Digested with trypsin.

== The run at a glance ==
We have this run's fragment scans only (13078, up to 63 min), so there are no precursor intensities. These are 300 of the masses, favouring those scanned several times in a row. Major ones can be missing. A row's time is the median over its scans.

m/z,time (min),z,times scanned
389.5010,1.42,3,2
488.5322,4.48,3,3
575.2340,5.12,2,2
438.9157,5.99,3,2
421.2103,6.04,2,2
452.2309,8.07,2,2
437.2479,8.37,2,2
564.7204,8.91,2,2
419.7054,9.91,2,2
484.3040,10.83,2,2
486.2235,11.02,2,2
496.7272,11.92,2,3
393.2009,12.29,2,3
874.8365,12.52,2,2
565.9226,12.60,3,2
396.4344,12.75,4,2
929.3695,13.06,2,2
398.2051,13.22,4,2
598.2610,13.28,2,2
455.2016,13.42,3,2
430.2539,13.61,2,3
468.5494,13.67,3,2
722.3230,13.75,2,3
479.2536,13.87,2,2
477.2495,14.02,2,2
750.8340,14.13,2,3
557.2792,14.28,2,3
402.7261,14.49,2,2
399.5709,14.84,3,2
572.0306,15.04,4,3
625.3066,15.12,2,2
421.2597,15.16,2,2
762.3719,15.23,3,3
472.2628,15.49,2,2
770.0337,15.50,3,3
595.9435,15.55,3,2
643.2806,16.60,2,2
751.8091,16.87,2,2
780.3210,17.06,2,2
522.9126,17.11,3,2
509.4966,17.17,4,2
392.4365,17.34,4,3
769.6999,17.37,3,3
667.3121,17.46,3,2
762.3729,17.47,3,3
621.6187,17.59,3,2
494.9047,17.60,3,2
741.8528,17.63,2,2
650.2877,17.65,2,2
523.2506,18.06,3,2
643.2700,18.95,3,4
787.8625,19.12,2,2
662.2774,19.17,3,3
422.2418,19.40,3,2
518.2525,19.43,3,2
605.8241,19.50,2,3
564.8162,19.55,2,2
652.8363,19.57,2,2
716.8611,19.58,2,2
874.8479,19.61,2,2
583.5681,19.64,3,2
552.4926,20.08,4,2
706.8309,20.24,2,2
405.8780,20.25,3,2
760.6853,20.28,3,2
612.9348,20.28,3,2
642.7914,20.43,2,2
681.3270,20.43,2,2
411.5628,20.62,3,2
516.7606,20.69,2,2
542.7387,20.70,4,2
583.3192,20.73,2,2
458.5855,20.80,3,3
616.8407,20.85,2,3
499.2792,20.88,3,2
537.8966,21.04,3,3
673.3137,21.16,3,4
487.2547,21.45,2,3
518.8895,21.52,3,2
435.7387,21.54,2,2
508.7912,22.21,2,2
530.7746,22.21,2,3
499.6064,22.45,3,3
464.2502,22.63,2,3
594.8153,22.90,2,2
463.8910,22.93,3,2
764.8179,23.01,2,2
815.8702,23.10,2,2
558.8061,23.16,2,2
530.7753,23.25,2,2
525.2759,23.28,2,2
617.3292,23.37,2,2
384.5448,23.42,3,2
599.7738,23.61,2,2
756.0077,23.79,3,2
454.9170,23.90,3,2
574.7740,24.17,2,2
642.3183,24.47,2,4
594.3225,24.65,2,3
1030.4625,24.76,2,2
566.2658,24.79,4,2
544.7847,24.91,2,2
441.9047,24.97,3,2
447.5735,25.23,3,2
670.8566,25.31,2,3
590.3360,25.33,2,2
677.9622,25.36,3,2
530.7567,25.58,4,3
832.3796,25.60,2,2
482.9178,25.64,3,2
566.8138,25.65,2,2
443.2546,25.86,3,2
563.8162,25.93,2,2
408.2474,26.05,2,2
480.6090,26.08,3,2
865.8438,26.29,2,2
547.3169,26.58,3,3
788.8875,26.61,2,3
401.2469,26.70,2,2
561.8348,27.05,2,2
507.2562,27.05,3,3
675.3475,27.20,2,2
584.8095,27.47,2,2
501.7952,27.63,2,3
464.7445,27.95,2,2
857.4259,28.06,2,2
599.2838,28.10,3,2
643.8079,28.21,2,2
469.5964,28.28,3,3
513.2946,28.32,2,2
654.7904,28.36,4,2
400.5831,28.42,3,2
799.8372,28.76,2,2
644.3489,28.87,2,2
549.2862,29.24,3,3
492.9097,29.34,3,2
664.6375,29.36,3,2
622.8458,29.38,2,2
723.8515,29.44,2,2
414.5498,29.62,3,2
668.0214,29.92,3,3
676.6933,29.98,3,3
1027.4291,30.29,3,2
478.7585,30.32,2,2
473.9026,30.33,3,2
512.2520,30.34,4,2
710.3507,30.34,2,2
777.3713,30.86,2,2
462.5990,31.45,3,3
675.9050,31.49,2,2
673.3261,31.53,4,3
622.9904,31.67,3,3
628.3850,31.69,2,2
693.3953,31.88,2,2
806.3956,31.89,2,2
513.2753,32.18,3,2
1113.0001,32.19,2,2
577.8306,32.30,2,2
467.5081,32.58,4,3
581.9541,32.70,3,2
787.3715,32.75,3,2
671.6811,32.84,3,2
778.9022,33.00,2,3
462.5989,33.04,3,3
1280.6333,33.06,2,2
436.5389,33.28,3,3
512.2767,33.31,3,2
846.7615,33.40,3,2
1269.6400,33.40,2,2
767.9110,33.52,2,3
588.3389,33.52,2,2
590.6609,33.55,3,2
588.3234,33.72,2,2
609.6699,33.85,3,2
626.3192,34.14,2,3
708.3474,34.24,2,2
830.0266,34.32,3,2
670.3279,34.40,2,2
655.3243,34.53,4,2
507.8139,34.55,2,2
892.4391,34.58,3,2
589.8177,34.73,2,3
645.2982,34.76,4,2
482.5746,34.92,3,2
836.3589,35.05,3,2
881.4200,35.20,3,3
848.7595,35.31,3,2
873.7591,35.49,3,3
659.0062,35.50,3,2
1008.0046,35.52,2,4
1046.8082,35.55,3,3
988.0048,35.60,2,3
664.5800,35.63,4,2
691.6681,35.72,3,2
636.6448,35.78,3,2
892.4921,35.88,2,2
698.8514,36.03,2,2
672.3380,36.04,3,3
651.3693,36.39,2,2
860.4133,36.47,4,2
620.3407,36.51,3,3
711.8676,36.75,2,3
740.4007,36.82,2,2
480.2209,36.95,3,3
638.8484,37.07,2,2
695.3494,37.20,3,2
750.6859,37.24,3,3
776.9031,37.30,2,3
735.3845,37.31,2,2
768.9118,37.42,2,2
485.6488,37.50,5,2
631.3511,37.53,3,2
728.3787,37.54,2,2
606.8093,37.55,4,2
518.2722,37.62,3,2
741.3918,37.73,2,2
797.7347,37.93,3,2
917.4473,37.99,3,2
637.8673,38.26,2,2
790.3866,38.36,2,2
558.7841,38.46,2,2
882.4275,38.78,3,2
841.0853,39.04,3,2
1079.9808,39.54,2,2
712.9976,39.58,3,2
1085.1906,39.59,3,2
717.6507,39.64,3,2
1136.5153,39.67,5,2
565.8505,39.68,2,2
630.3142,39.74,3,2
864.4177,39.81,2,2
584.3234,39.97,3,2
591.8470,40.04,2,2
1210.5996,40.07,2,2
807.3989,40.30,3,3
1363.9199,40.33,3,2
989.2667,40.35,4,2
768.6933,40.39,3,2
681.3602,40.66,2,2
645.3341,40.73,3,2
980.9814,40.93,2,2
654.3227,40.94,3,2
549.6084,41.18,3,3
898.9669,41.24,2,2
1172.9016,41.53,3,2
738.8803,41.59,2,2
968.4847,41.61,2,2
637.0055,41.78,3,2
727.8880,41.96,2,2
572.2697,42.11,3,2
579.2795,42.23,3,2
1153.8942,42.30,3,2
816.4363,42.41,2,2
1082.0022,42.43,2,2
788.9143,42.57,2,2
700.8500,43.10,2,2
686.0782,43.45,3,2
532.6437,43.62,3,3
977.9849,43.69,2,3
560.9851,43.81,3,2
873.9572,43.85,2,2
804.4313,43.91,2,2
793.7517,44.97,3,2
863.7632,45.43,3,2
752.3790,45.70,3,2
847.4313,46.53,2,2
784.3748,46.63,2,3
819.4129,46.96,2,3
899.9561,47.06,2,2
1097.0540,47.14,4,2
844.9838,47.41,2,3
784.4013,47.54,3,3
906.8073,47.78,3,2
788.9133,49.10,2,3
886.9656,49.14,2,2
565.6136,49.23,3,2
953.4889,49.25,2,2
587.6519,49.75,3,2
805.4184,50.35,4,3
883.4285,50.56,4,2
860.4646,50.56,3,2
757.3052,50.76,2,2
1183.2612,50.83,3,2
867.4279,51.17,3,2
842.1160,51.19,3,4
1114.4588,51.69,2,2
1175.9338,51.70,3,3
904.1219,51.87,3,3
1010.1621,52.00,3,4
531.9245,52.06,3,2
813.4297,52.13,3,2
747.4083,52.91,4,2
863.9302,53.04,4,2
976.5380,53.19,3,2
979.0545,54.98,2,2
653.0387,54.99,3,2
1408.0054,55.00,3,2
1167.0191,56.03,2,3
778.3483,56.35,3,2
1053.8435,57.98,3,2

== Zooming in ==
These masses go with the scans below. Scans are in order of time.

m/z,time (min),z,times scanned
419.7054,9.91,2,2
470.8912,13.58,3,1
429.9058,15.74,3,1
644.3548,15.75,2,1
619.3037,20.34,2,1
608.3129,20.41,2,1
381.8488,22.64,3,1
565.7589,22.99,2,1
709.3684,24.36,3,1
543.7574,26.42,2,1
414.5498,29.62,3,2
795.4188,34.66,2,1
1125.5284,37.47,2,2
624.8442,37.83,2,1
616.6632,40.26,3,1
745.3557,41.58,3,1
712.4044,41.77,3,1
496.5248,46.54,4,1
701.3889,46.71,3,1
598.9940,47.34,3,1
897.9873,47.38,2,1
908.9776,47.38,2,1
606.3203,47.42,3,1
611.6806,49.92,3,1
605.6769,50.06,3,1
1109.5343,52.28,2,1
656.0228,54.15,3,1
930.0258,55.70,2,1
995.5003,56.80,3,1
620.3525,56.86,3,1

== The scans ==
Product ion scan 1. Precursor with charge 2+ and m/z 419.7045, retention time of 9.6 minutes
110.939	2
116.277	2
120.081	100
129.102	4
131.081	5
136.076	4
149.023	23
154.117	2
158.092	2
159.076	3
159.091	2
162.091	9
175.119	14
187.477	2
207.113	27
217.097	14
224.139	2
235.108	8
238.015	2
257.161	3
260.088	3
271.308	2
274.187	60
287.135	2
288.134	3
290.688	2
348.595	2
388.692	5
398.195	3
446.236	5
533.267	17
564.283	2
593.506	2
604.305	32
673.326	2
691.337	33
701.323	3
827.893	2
ID: FSASGDVR, 99%
Fragment annotation:
120.08	Imm-F
131.08	SA-CO internal
158.09	y1-NH3+
159.08	SA internal
175.12	y1+
207.11	a2+
217.10	b2-H2O+
235.11	b2+
257.16	y2-NH3+
260.09	SGD internal
274.19	y2+
288.13	b3-H2O+
446.24	y4+
533.27	y5+
604.31	y6+
673.33	y7-H2O+
691.34	y7+

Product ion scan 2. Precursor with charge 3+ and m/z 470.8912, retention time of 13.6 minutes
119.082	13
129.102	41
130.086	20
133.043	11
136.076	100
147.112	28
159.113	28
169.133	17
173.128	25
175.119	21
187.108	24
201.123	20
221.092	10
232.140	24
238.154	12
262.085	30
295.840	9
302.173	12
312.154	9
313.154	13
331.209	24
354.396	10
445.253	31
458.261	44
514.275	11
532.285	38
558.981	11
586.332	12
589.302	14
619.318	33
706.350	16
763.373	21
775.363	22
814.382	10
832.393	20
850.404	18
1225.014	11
ID: VSITC(+57.02)SGSSSNVGR, 99%
Fragment annotation:
133.04	Imm-C(cam)
159.11	a2+
175.12	y1+
187.11	b2+
232.14	y2+
302.17	SIT internal
331.21	y3+
445.25	y4+
514.28	y5-H2O+
532.29	y5+
619.32	y6+
706.35	y7+
763.37	y8+
832.39	y9-H2O+
850.40	y9+

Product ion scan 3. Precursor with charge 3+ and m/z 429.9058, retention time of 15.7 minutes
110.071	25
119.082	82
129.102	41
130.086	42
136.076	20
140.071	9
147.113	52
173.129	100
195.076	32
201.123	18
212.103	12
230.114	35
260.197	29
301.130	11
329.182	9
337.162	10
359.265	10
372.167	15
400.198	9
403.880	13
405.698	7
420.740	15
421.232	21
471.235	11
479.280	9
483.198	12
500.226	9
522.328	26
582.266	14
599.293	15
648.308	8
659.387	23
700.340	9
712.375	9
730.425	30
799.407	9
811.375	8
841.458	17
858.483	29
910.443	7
ID: TQTVQAHYVLK, 99%
Fragment annotation:
110.07	Imm-H
129.10	y1-H2O+
130.09	y1-NH3+
136.08	Imm-Y
147.11	y1+
173.13	TV-CO internal
201.12	TV internal
212.10	b2-H2O+
230.11	b2+
260.20	y2+
301.13	HY internal
329.18	QTV internal
337.16	QAH internal
359.27	y3+
372.17	AHY internal
400.20	HYV internal
421.23	y7-NH3++
471.24	AHYV internal
479.28	y8++
500.23	QAHY internal
522.33	y4+
659.39	y5+
730.43	y6+
841.46	y7-NH3+
858.48	y7+

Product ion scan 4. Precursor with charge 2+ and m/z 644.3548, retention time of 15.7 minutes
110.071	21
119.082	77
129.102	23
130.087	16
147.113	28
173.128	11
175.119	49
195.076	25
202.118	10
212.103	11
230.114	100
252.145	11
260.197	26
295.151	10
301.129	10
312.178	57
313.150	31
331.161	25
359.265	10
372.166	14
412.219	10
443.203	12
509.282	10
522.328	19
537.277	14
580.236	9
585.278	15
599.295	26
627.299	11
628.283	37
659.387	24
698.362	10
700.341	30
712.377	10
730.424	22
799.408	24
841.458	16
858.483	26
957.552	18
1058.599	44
The same neutral mass as scan 3, at another charge and at about the same time. Shared peaks include scan 3's b2+, y1+, y2+, y3+, y4+, y5+, y6+ and y7+.
ID: TQTVQAHYVLK, 99%
Fragment annotation:
110.07	Imm-H
129.10	y1-H2O+
130.09	y1-NH3+
147.11	y1+
202.12	a2+
212.10	b2-H2O+
230.11	b2+
260.20	y2+
301.13	HY internal
313.15	b3-H2O+
331.16	b3+
359.27	y3+
372.17	AHY internal
412.22	b4-H2O+
522.33	y4+
659.39	y5+
730.42	y6+
841.46	y7-NH3+
858.48	y7+
957.55	y8+
1058.60	y9+

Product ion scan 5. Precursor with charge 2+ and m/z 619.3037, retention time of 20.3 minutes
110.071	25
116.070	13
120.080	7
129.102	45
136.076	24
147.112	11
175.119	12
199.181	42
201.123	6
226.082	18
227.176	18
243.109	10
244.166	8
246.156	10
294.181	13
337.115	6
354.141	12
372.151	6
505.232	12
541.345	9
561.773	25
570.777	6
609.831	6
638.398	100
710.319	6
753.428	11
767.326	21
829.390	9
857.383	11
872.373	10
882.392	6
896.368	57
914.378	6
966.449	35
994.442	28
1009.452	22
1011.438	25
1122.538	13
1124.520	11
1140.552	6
ID: LLEAC(+57.02)TFHKP + a sodium ion in place of a proton (+21.982 Da) (site open), 90%
Fragment annotation:
110.07	Imm-H
116.07	y1+
120.08	Imm-F
199.18	a2+
227.18	b2+
244.17	y2+
561.77	b9++
710.32	b6+
829.39	a7+
857.38	b7+
966.45	a8+
994.44	b8+
1011.44	y8+
1122.54	b9+
1124.52	y9+

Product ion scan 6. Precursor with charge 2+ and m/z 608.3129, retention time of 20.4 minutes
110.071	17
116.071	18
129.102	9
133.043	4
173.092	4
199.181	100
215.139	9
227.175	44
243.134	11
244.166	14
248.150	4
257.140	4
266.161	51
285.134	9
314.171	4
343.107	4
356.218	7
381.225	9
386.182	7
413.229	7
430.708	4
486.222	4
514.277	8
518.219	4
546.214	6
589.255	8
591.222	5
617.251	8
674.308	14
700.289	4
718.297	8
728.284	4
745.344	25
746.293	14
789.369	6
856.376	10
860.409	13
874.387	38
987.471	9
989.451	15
Against scan 5, the neutral mass is about 21.98 Da lighter. Recurring here: scan 5's b2+, y1+ and y2+. Moved by the same mass: that scan's y8+ to 989.45.
ID: LLEAC(+57.02)TFHKP, 99%
Fragment annotation:
110.07	Imm-H
116.07	y1+
133.04	Imm-C(cam)
199.18	a2+
215.14	LE-CO internal
227.18	b2+
243.13	LE internal
244.17	y2+
257.14	FH-CO internal
266.16	HK internal
285.13	FH internal
314.17	LEA internal
356.22	b3+
381.23	y3+
386.18	y6-H2O++
413.23	FHK internal
430.71	y7++
486.22	y8-H2O++
514.28	TFHK internal
546.21	C(+57.02)TFH internal
789.37	y6+
860.41	y7+
989.45	y8+

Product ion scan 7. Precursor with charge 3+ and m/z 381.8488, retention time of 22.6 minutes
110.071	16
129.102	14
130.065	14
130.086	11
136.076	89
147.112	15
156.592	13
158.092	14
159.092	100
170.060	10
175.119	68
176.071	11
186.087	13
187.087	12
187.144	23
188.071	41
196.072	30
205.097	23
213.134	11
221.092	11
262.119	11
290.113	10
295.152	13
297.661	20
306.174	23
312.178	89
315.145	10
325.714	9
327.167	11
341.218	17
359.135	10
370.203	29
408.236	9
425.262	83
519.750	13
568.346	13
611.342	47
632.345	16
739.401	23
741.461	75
ID: DGS(-18.01)YGAWLHR, 55% or D(-18.01)GSYGAWLHR, 30% or none of these, 15%
Positional isomers that this scan does not fully resolve.
Fragment annotation (top candidate):
110.07	Imm-H
136.08	Imm-Y
156.59	y2++
158.09	y1-NH3+
159.09	Imm-W
175.12	y1+
213.13	y3++
221.09	YG internal
290.11	GS(-18.01)Y internal
295.15	y2-NH3+
297.66	y4-NH3++
306.17	y4++
312.18	y2+
315.15	GAW internal
370.20	y6++
408.24	y3-NH3+
425.26	y3+
611.34	y4+
739.40	y6+

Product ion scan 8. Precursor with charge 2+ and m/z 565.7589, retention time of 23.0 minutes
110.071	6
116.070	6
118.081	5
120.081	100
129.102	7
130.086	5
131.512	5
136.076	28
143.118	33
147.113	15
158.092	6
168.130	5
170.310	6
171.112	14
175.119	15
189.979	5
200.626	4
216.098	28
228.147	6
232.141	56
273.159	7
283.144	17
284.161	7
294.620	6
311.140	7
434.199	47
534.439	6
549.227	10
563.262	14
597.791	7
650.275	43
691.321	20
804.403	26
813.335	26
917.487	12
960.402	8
ID: GLFYTDSN(+0.98)GR, 99%
Fragment annotation:
120.08	Imm-F
136.08	Imm-Y
143.12	a2+
158.09	y1-NH3+
171.11	b2+
175.12	y1+
232.14	y2+
283.14	FY-CO internal
311.14	FY internal
434.20	y4+
549.23	y5+
650.28	y6+
813.34	y7+
960.40	y8+

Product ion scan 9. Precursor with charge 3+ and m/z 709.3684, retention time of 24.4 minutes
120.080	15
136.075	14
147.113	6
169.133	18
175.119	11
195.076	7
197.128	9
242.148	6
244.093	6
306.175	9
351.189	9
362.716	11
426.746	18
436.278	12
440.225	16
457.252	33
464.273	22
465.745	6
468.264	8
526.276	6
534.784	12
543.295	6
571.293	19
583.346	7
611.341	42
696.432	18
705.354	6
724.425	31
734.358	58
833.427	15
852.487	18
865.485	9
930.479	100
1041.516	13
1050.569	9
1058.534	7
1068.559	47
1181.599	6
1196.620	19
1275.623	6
ID: RGHLFLQTDQPVYNPGQR, 99%
Fragment annotation:
120.08	Imm-F
136.08	Imm-Y
169.13	PV-CO internal
175.12	y1+
197.13	PV internal
242.15	LQ internal
244.09	DQ internal
306.18	b5++
351.19	b3+
362.72	b6++
426.75	b7++
436.28	a4+
440.23	y4-NH3+
457.25	y4+
464.27	b4+
465.75	y8++
468.26	b8-H2O++
534.78	b9++
571.29	y5+
583.35	a5+
611.34	b5+
696.43	a6+
724.43	b6+
734.36	y6+
833.43	y7+
852.49	b7+
930.48	y8+
1041.52	y9-NH3+
1058.53	y9+
1068.56	b9+
1196.62	b10+

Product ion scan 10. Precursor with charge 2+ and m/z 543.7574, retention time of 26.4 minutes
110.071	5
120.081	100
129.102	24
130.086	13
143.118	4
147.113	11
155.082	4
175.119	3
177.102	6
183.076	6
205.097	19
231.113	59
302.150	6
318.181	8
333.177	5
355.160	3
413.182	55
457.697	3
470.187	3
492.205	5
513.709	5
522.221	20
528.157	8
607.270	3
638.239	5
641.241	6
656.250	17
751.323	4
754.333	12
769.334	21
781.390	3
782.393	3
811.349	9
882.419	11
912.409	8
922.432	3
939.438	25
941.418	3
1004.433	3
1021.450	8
ID: FGLLGEDGEK plus a sodium ion in place of a proton (+21.982 Da), site not determined, 90%
Fragment annotation:
120.08	Imm-F
129.10	y1-H2O+
130.09	y1-NH3+
147.11	y1+
177.10	a2+
205.10	b2+
318.18	b3+
333.18	y3+
470.19	y4+
638.24	y6-H2O+
656.25	y6+
751.32	y7-H2O+
754.33	b7+
769.33	y7+
882.42	y8+
939.44	y9+

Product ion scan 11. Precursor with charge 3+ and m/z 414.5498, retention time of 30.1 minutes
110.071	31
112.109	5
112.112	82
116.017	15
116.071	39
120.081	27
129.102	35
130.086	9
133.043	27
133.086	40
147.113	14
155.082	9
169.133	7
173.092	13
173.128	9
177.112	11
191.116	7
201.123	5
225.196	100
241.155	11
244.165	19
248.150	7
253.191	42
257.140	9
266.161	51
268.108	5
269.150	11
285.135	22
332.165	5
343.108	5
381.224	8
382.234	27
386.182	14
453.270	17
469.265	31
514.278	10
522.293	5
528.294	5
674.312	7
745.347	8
Relative to scan 6, this peptide measures about 26.02 Da heavier. The peaks in common include scan 6's y1+, y2+ and y3+. Moved by the same mass: that scan's b2+ to 253.19, b3+ to 382.23.
ID: (+26.02)-LLEAC(+57.02)TFHKP, 90%
Fragment annotation:
110.07	Imm-H
112.11	a1+
116.07	y1+
120.08	Imm-F
133.04	Imm-C(cam)
191.12	y3++
225.20	a2+
244.17	y2+
253.19	b2+
257.14	FH-CO internal
266.16	HK internal
285.14	FH internal
381.22	y3+
382.23	b3+
386.18	y6-H2O++
453.27	b4+
514.28	TFHK internal
528.29	y4+

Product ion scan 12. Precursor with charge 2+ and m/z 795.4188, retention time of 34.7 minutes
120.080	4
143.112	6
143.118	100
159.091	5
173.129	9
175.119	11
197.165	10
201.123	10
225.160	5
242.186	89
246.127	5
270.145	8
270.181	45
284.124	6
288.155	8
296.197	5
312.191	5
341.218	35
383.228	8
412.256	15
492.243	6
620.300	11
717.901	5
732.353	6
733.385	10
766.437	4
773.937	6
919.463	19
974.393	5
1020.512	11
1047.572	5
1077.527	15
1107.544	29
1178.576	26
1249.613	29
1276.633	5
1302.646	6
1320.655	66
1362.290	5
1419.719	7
ID: (+57.02)-LVAAASTWLQETSR, 80% or none of these, 20%
Fragment annotation:
143.12	a1+
159.09	Imm-W
175.12	y1+
242.19	a2+
270.18	b2+
341.22	b3+
412.26	b4+
492.24	y4+
620.30	y5+
733.39	y6+
919.46	y7+
1020.51	y8+
1107.54	y9+
1178.58	y10+
1249.61	y11+
1302.65	y12-H2O+
1320.66	y12+
1419.72	y13+

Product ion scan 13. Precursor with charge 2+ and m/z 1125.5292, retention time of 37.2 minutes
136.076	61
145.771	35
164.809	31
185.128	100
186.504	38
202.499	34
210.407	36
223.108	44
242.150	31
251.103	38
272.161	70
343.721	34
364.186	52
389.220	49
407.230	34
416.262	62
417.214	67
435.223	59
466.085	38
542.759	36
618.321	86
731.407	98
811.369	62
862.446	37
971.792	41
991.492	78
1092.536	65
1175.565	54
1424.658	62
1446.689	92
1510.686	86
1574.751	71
ID: ALSYLQSTM(+15.99)M(+15.99)TEMLSDLQR, 99%
Fragment annotation:
136.08	Imm-Y
185.13	b2+
223.11	SY-CO internal
242.15	LQ internal
251.10	SY internal
272.16	b3+
364.19	LSY internal
407.23	a4+
416.26	y3+
417.21	b4-H2O+
435.22	b4+
618.32	y5+
731.41	y6+
862.45	y7+
991.49	y8+
1092.54	y9+
1510.69	y13-CH4SO+

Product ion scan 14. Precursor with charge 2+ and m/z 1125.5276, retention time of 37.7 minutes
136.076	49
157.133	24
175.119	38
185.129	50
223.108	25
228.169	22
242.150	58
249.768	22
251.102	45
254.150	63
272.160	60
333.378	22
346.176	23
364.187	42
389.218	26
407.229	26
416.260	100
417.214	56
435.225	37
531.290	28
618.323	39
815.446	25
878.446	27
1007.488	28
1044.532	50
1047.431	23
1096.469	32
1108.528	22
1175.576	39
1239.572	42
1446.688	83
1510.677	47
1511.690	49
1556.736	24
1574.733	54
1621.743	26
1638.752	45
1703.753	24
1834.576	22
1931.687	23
The same precursor as scan 13. A modification may sit on another residue here, which would move the fragments between the two sites. Shared peaks include that scan's b2+, b3+, b4+, y3+ and y5+.
ID: ALSYLQSTM(+15.99)MTEM(+15.99)LSDLQR, 98%
Fragment annotation:
136.08	Imm-Y
157.13	a2+
175.12	y1+
185.13	b2+
223.11	SY-CO internal
242.15	LQ internal
251.10	SY internal
254.15	b3-H2O+
272.16	b3+
346.18	LSY-H2O internal
364.19	LSY internal
407.23	a4+
416.26	y3+
417.21	b4-H2O+
435.23	b4+
531.29	y4+
618.32	y5+
878.45	y7+
1007.49	y8+
1044.53	y9-CH4SO+
1108.53	y9+
1175.58	y10-CH4SO+
1239.57	y10+
1638.75	y14-CH4SO+

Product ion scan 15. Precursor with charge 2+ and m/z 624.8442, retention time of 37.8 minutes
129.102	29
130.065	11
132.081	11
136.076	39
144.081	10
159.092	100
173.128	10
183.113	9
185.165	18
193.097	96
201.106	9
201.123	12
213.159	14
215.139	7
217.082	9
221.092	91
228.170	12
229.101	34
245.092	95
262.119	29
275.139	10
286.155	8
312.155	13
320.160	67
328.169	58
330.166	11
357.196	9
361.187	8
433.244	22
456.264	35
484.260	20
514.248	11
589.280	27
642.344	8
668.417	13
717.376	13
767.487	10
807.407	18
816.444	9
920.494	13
ID: GYVIVKPMVWG, 99%
Fragment annotation:
136.08	Imm-Y
159.09	Imm-W
185.17	VI-CO internal
193.10	a2+
201.11	PM-CO internal
213.16	VI internal
221.09	b2+
228.17	VK internal
229.10	PM internal
262.12	y2+
286.16	VW internal
320.16	b3+
328.17	PMV internal
357.20	KPM internal
361.19	y3+
433.24	b4+
456.26	VKPM internal
514.25	PMVW internal
589.28	y5+
717.38	y6+
816.44	y7+

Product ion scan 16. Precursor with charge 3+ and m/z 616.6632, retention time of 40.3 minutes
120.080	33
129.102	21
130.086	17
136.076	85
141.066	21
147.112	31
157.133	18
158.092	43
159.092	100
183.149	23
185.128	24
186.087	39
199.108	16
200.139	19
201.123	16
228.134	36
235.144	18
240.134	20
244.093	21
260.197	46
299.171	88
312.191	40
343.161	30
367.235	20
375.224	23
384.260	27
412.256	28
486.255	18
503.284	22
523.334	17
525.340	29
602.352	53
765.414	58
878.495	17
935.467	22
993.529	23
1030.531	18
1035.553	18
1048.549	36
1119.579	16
ID: IANILNSEDLYVQDLK, 99%
Fragment annotation:
129.10	y1-H2O+
130.09	y1-NH3+
136.08	Imm-Y
147.11	y1+
157.13	a2+
158.09	AN-CO internal
185.13	b2+
186.09	AN internal
200.14	NI-CO internal
228.13	NI internal
244.09	QD internal
260.20	y2+
299.17	b3+
343.16	VQD internal
375.22	y3+
384.26	a4+
412.26	b4+
486.26	y4-NH3+
503.28	y4+
525.34	b5+
602.35	y5+
765.41	y6+
878.50	y7+
993.53	y8+

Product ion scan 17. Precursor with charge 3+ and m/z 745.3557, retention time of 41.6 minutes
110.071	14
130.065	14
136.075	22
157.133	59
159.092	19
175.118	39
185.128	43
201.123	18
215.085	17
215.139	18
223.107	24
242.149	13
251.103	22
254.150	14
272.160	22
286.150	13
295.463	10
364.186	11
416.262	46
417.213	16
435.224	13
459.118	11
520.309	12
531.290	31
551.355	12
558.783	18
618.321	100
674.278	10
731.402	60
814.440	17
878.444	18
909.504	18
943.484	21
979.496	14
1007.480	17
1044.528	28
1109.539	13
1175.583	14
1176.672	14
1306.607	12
Compared with scan 14, the neutral mass is about 16.00 Da lighter. Shared peaks include that scan's b3+, b4+, y1+, y3+, y4+, y5+, y7+ and y8+.
ID: ALSYLQSTMMTEM(+15.99)LSDLQR, 99%
Fragment annotation:
136.08	Imm-Y
157.13	a2+
175.12	y1+
185.13	b2+
201.12	LS internal
223.11	SY-CO internal
242.15	LQ internal
251.10	SY internal
254.15	b3-H2O+
272.16	b3+
286.15	y2-NH3+
364.19	LSY internal
416.26	y3+
417.21	b4-H2O+
435.22	b4+
531.29	y4+
618.32	y5+
731.40	y6+
814.44	y7-CH4SO+
878.44	y7+
943.48	y8-CH4SO+
1007.48	y8+
1044.53	y9-CH4SO+
1306.61	y11-CH4SO+

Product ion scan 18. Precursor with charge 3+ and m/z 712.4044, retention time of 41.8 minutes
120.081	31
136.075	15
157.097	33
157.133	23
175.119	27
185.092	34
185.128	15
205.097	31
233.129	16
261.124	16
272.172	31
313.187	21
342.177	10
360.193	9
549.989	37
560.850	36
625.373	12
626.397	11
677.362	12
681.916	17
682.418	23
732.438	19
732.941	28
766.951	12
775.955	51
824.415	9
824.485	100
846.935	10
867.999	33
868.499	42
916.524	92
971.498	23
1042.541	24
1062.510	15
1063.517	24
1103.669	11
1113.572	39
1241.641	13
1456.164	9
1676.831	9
ID: FGVPSPSTLEPQLRPLLQR, 99%
Fragment annotation:
120.08	Imm-F
157.10	GV internal
175.12	y1+
185.09	PS internal
205.10	b2+
560.85	y9++
625.37	y10++
626.40	y5+
681.92	y11++
682.42	y11++ iso1
732.44	y12++
732.94	y12++ iso1
766.95	y13-H2O++
775.96	y13++
824.49	y14++
868.00	y15++
868.50	y15++ iso1
916.52	y16++
1103.67	y9-NH3+
Further peaks fit a co-eluting peptide: AIQAAFFYLEPR, charge 2, m/z 713.38; its peaks: b2+ 185.13, y2+ 272.17, b3+ 313.19, y5+ 677.36, y7+ 971.50, y8+ 1042.54, y9+ 1113.57

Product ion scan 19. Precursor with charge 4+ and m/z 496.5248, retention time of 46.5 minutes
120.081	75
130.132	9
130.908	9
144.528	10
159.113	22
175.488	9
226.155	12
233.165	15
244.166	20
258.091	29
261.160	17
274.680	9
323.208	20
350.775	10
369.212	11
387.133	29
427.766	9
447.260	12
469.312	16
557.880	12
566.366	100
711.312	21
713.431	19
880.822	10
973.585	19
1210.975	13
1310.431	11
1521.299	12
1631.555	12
ID: C(+57.02)PEPLGGLSVFIFPPKPK, 90%
Fragment annotation:
120.08	Imm-F
226.16	y2-H2O+
233.17	FI-CO internal
244.17	y2+
258.09	b2+
261.16	FI internal
323.21	PPK internal
387.13	b3+
447.26	LSVF internal
469.31	y4+
566.37	y5+
711.31	b7+
713.43	y6+
973.59	y8+

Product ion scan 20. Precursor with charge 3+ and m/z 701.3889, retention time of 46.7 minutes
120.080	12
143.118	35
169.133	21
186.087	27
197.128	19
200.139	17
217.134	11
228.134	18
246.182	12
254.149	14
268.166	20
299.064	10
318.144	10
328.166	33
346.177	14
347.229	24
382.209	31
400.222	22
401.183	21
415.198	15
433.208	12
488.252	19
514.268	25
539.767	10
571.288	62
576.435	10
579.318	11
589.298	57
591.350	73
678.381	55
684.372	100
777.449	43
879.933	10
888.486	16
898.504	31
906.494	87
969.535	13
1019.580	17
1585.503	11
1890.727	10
ID: (+57.02)-IPGYTIPVANIEVSPFTVK, 75% or none of these, 25%
Fragment annotation:
120.08	Imm-F
143.12	a1+
169.13	PV-CO internal
186.09	AN internal
197.13	PV internal
200.14	NI-CO internal
228.13	NI internal
246.18	y2+
268.17	b2+
318.14	PGY internal
328.17	PFT-H2O internal
346.18	PFT internal
347.23	y3+
382.21	PVAN internal
433.21	SPFT internal
488.25	b4+
571.29	b5-H2O+
589.30	b5+
591.35	y5+
678.38	y6+
684.37	b6-H2O+
777.45	y7+
888.49	y8-H2O+
898.50	b8+
906.49	y8+
969.54	b9+
1019.58	y9+

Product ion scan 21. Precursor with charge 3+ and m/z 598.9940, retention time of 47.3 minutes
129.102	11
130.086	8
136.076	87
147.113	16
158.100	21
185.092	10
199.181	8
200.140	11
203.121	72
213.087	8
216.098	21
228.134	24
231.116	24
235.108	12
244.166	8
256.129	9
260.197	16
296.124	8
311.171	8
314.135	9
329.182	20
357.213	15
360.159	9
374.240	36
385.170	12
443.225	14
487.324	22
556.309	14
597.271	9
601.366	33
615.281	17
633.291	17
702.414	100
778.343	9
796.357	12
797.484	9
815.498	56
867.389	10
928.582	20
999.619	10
ID: MVETTAYALLTNLNLK, 99%
Fragment annotation:
129.10	y1-H2O+
130.09	y1-NH3+
136.08	Imm-Y
147.11	y1+
200.14	NL-CO internal
203.12	a2+
216.10	TN internal
228.13	NL internal
231.12	b2+
235.11	AY internal
244.17	y4++
260.20	y2+
311.17	LTN-H2O internal
329.18	LTN internal
357.21	y3-NH3+
360.16	b3+
374.24	y3+
443.23	TNLN internal
487.32	y4+
601.37	y5+
615.28	b6-H2O+
633.29	b6+
702.41	y6+
778.34	b7-H2O+
796.36	b7+
797.48	y7-H2O+
815.50	y7+
867.39	b8+
928.58	y8+
999.62	y9+

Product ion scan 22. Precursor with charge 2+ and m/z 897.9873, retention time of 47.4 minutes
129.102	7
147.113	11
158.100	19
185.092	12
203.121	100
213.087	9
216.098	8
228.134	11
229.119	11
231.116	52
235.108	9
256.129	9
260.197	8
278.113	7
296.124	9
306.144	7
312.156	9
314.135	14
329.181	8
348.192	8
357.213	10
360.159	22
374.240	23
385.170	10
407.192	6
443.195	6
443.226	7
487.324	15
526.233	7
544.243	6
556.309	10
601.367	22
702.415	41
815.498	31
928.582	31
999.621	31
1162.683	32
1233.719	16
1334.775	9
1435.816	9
The same neutral mass as scan 21, in a different charge state and at about the same time. Recurring here: scan 21's y2+, y3+, y4+, y5+, y6+, y7+, y8+ and y9+.
ID: MVETTAYALLTNLNLK, 99%
Fragment annotation:
129.10	y1-H2O+
147.11	y1+
203.12	a2+
216.10	TN internal
228.13	NL internal
229.12	VE internal
231.12	b2+
235.11	AY internal
260.20	y2+
306.14	AYA internal
329.18	LTN internal
348.19	YAL internal
357.21	y3-NH3+
360.16	b3+
374.24	y3+
407.19	TAYA internal
443.20	b4-H2O+
443.23	TNLN internal
487.32	y4+
544.24	b5-H2O+
601.37	y5+
702.42	y6+
815.50	y7+
928.58	y8+
999.62	y9+
1162.68	y10+
1233.72	y11+
1334.78	y12+
1435.82	y13+

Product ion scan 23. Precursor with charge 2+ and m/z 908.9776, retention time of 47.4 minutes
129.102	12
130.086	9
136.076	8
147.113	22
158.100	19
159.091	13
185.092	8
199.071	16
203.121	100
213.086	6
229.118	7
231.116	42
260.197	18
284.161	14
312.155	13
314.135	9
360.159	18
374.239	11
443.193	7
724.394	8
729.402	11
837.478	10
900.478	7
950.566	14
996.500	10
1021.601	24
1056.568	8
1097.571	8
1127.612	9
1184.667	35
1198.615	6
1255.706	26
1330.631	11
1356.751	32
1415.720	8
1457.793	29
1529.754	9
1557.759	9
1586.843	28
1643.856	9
ID: no peptide assigned

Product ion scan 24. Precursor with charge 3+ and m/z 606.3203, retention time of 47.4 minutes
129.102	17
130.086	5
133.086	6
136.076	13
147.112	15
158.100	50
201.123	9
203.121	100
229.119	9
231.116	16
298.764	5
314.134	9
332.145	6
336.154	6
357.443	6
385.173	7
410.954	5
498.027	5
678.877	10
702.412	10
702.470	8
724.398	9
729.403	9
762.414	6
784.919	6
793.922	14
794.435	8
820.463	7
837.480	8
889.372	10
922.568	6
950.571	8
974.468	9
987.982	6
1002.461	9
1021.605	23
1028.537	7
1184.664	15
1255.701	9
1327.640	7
ID: unknown

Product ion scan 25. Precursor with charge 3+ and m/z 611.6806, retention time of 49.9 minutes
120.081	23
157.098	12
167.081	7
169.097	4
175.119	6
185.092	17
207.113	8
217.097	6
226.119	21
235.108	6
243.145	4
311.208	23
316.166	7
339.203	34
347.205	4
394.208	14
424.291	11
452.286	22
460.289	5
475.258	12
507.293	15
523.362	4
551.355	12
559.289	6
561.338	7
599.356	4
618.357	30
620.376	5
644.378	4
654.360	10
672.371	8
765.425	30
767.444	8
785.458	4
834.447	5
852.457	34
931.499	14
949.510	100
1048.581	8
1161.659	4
ID: FSVPAGILVPSFGTLTAR, 99%
Fragment annotation:
120.08	Imm-F
157.10	PS-CO internal
167.08	PS-H2O internal
169.10	PA internal
175.12	y1+
185.09	PS internal
207.11	a2+
217.10	b2-H2O+
226.12	PAG internal
235.11	b2+
316.17	b3-H2O+
339.20	PAGI internal
347.21	y3+
452.29	PAGIL internal
460.29	y4+
475.26	y9++
551.36	PAGILV internal
559.29	b6+
561.34	y5+
618.36	y6+
644.38	a7+
654.36	b7-H2O+
672.37	b7+
765.43	y7+
767.44	b8-H2O+
785.46	b8+
834.45	y8-H2O+
852.46	y8+
931.50	y9-H2O+
949.51	y9+
1048.58	y10+
1161.66	y11+

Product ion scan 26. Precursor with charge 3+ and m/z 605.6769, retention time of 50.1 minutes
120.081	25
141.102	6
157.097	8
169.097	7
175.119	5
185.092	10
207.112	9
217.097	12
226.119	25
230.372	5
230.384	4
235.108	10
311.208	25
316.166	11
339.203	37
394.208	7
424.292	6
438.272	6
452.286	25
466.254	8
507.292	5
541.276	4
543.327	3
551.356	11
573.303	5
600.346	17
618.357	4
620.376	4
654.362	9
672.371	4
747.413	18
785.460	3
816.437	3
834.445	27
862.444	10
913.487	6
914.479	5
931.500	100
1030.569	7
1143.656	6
ID: FSVPAGILVPSFGT(-18.01)LTAR, 45% or FSVPAGILVPSFGTLT(-18.01)AR, 45% or none of these, 10%
Positional isomers that this scan does not fully resolve.
Fragment annotation (top candidate):
120.08	Imm-F
141.10	PA-CO internal
157.10	PS-CO internal
169.10	PA internal
175.12	y1+
185.09	PS internal
207.11	a2+
217.10	b2-H2O+
226.12	PAG internal
235.11	b2+
316.17	b3-H2O+
339.20	PAGI internal
452.29	PAGIL internal
466.25	y9++
541.28	b6-H2O+
543.33	y5+
551.36	PAGILV internal
600.35	y6+
654.36	b7-H2O+
672.37	b7+
747.41	y7+
785.46	b8+
816.44	y8-H2O+
834.45	y8+
913.49	y9-H2O+
914.48	y9-NH3+
931.50	y9+
1030.57	y10+
1143.66	y11+

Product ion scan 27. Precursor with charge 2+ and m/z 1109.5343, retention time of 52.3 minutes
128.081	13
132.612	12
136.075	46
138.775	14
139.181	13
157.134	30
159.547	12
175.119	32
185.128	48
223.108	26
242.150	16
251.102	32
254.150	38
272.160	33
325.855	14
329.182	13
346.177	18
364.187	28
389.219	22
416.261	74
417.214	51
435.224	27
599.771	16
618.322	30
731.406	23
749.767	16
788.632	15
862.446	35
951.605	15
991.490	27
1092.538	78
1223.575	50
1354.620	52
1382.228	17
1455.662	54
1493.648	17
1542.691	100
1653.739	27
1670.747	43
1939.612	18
Relative to scan 17, this peptide measures about 15.99 Da lighter. The peaks in common include scan 17's b2+, b3+, b4+, y1+, y3+, y5+ and y6+. Moved by the same mass: that scan's y7+ to 862.45, y8+ to 991.49.
ID: ALSYLQSTMMTEMLSDLQR, 99%
Fragment annotation:
136.08	Imm-Y
157.13	a2+
175.12	y1+
185.13	b2+
223.11	SY-CO internal
242.15	LQ internal
251.10	SY internal
254.15	b3-H2O+
272.16	b3+
329.18	LQS internal
346.18	LSY-H2O internal
364.19	LSY internal
416.26	y3+
417.21	b4-H2O+
435.22	b4+
618.32	y5+
731.41	y6+
862.45	y7+
991.49	y8+
1092.54	y9+
1223.58	y10+
1354.62	y11+
1455.66	y12+
1542.69	y13+
1653.74	y14-NH3+
1670.75	y14+

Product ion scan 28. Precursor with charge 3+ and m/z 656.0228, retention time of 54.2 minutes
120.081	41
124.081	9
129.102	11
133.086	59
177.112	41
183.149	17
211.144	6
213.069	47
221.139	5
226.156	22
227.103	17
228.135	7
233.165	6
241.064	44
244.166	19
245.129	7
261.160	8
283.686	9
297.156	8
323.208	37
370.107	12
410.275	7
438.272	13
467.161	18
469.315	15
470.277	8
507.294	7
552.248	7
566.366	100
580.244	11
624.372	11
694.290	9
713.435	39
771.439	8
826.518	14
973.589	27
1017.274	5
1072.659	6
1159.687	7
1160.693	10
Against scan 19, this peptide measures about 17.02 Da lighter. Recurring here: that scan's y2+, y4+, y5+, y6+ and y8+. Shifted by that mass: scan 19's b2+ to 241.06, b3+ to 370.11, b7+ to 694.29.
ID: C(+39.99)PEPLGGLSVFIFPPKPK, 75% or none of these, 25%
Fragment annotation:
120.08	Imm-F
129.10	y1-H2O+
183.15	PL-CO internal
211.14	PL internal
213.07	a2+
226.16	y2-H2O+
227.10	PE internal
228.14	LGG internal
233.17	FI-CO internal
241.06	b2+
244.17	y2+
245.13	FP internal
261.16	FI internal
283.69	y5++
323.21	PPK internal
370.11	b3+
438.27	PLGGL internal
467.16	b4+
469.32	y4+
470.28	FPPK internal
507.29	VFIF internal
552.25	a5+
566.37	y5+
580.24	b5+
694.29	b7+
713.44	y6+
826.52	y7+
973.59	y8+
1072.66	y9+
1159.69	y10+
1160.69	y10+ iso1

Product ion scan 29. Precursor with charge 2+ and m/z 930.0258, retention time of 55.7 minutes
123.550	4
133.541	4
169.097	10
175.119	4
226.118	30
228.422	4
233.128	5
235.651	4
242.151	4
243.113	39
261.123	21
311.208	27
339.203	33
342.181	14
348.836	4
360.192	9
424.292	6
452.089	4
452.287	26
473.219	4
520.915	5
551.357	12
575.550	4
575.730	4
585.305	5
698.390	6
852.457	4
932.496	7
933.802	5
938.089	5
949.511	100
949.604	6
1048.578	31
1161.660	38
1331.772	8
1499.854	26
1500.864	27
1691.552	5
Compared with scan 25, this peptide measures about 26.02 Da heavier. Shared peaks include scan 25's y1+, y8+, y9+, y10+ and y11+. Moved by the same mass: that scan's b2+ to 261.12, b6+ to 585.31, b7+ to 698.39.
ID: (+26.02)-FSVPAGILVPSFGTLTAR, 85% or none of these, 15%
Fragment annotation:
169.10	PA internal
175.12	y1+
226.12	PAG internal
233.13	a2+
242.15	AGI internal
243.11	b2-H2O+
261.12	b2+
339.20	PAGI internal
342.18	b3-H2O+
360.19	b3+
452.29	PAGIL internal
551.36	PAGILV internal
585.31	b6+
698.39	b7+
852.46	y8+
949.51	y9+
1048.58	y10+
1161.66	y11+
1331.77	y13+
1499.85	y15+
1500.86	y15+ iso1

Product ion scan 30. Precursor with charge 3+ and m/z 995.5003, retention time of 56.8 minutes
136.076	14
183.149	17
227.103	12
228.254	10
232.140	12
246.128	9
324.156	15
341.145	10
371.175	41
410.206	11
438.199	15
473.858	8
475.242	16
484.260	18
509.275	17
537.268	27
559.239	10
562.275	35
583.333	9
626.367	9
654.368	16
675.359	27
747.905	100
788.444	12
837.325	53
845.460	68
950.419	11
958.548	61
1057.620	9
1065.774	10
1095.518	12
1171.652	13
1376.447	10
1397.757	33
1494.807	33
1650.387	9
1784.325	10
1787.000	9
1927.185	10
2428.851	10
ID: VAPIC(+57.02)LPGTSSEYDPPENVLGLISGWGR, 90%
Fragment annotation:
136.08	Imm-Y
227.10	PE internal
232.14	y2+
324.16	PPE internal
341.15	PEN internal
371.18	PIC(+57.02) internal
438.20	PPEN internal
475.24	y4+
484.26	PIC(+57.02)L internal
537.27	PPENV internal
559.24	PGTSSE internal
562.28	y5+
626.37	a6+
654.37	b6+
675.36	y6+
747.91	y14++
788.44	y7+
845.46	y8+
958.55	y9+
1057.62	y10+
1171.65	y11+
1397.76	y13+
1494.81	y14+

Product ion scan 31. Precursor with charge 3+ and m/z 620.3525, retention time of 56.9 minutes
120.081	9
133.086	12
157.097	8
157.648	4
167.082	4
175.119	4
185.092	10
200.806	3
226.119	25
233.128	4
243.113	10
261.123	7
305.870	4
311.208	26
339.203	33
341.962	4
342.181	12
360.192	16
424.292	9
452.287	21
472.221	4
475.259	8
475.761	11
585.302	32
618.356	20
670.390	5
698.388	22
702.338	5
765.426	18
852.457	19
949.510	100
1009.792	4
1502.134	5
Same neutral mass as scan 29, in a different charge state. Recurring here: scan 29's b2+, b3+, b6+, b7+, y1+, y8+ and y9+.
ID: (+26.02)-FSVPAGILVPSFGTLTAR, 90%
Fragment annotation:
120.08	Imm-F
157.10	PS-CO internal
167.08	PS-H2O internal
175.12	y1+
185.09	PS internal
226.12	PAG internal
233.13	a2+
243.11	b2-H2O+
261.12	b2+
339.20	PAGI internal
342.18	b3-H2O+
360.19	b3+
452.29	PAGIL internal
475.26	y9++
585.30	b6+
618.36	y6+
670.39	a7+
698.39	b7+
765.43	y7+
852.46	y8+
949.51	y9+

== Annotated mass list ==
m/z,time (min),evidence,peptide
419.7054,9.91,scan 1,FSASGDVR
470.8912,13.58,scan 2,VSITC(+57.02)SGSSSNVGR
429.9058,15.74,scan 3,TQTVQAHYVLK
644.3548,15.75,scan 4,TQTVQAHYVLK
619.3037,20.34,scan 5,"LLEAC(+57.02)TFHKP plus a sodium ion in place of a proton (+21.982 Da), site not determined"
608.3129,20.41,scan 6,LLEAC(+57.02)TFHKP
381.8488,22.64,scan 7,DGS(-18.01)YGAWLHR (site uncertain)
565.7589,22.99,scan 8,GLFYTDSN(+0.98)GR
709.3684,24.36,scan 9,RGHLFLQTDQPVYNPGQR
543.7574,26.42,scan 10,FGLLGEDGEK with a sodium ion in place of a proton (+21.982 Da) (unlocalised)
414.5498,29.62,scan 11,(+26.02)-LLEAC(+57.02)TFHKP
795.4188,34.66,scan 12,(+57.02)-LVAAASTWLQETSR (uncertain)
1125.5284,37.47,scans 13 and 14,ALSYLQSTM(+15.99)M(+15.99)TEMLSDLQR
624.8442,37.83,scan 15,GYVIVKPMVWG
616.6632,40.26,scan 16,IANILNSEDLYVQDLK
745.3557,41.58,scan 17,ALSYLQSTMMTEM(+15.99)LSDLQR
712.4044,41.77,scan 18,FGVPSPSTLEPQLRPLLQR
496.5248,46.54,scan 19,C(+57.02)PEPLGGLSVFIFPPKPK
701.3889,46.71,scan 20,(+57.02)-IPGYTIPVANIEVSPFTVK (uncertain)
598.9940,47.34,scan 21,MVETTAYALLTNLNLK
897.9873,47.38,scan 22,MVETTAYALLTNLNLK
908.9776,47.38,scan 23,unknown
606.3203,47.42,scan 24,unknown
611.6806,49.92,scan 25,FSVPAGILVPSFGTLTAR
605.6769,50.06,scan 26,FSVPAGILVPSFGT(-18.01)LTAR (site uncertain)
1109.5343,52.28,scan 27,ALSYLQSTMMTEMLSDLQR
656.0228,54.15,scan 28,C(+39.99)PEPLGGLSVFIFPPKPK (uncertain)
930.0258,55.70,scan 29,(+26.02)-FSVPAGILVPSFGTLTAR
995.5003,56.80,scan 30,VAPIC(+57.02)LPGTSSEYDPPENVLGLISGWGR
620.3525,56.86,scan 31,(+26.02)-FSVPAGILVPSFGTLTAR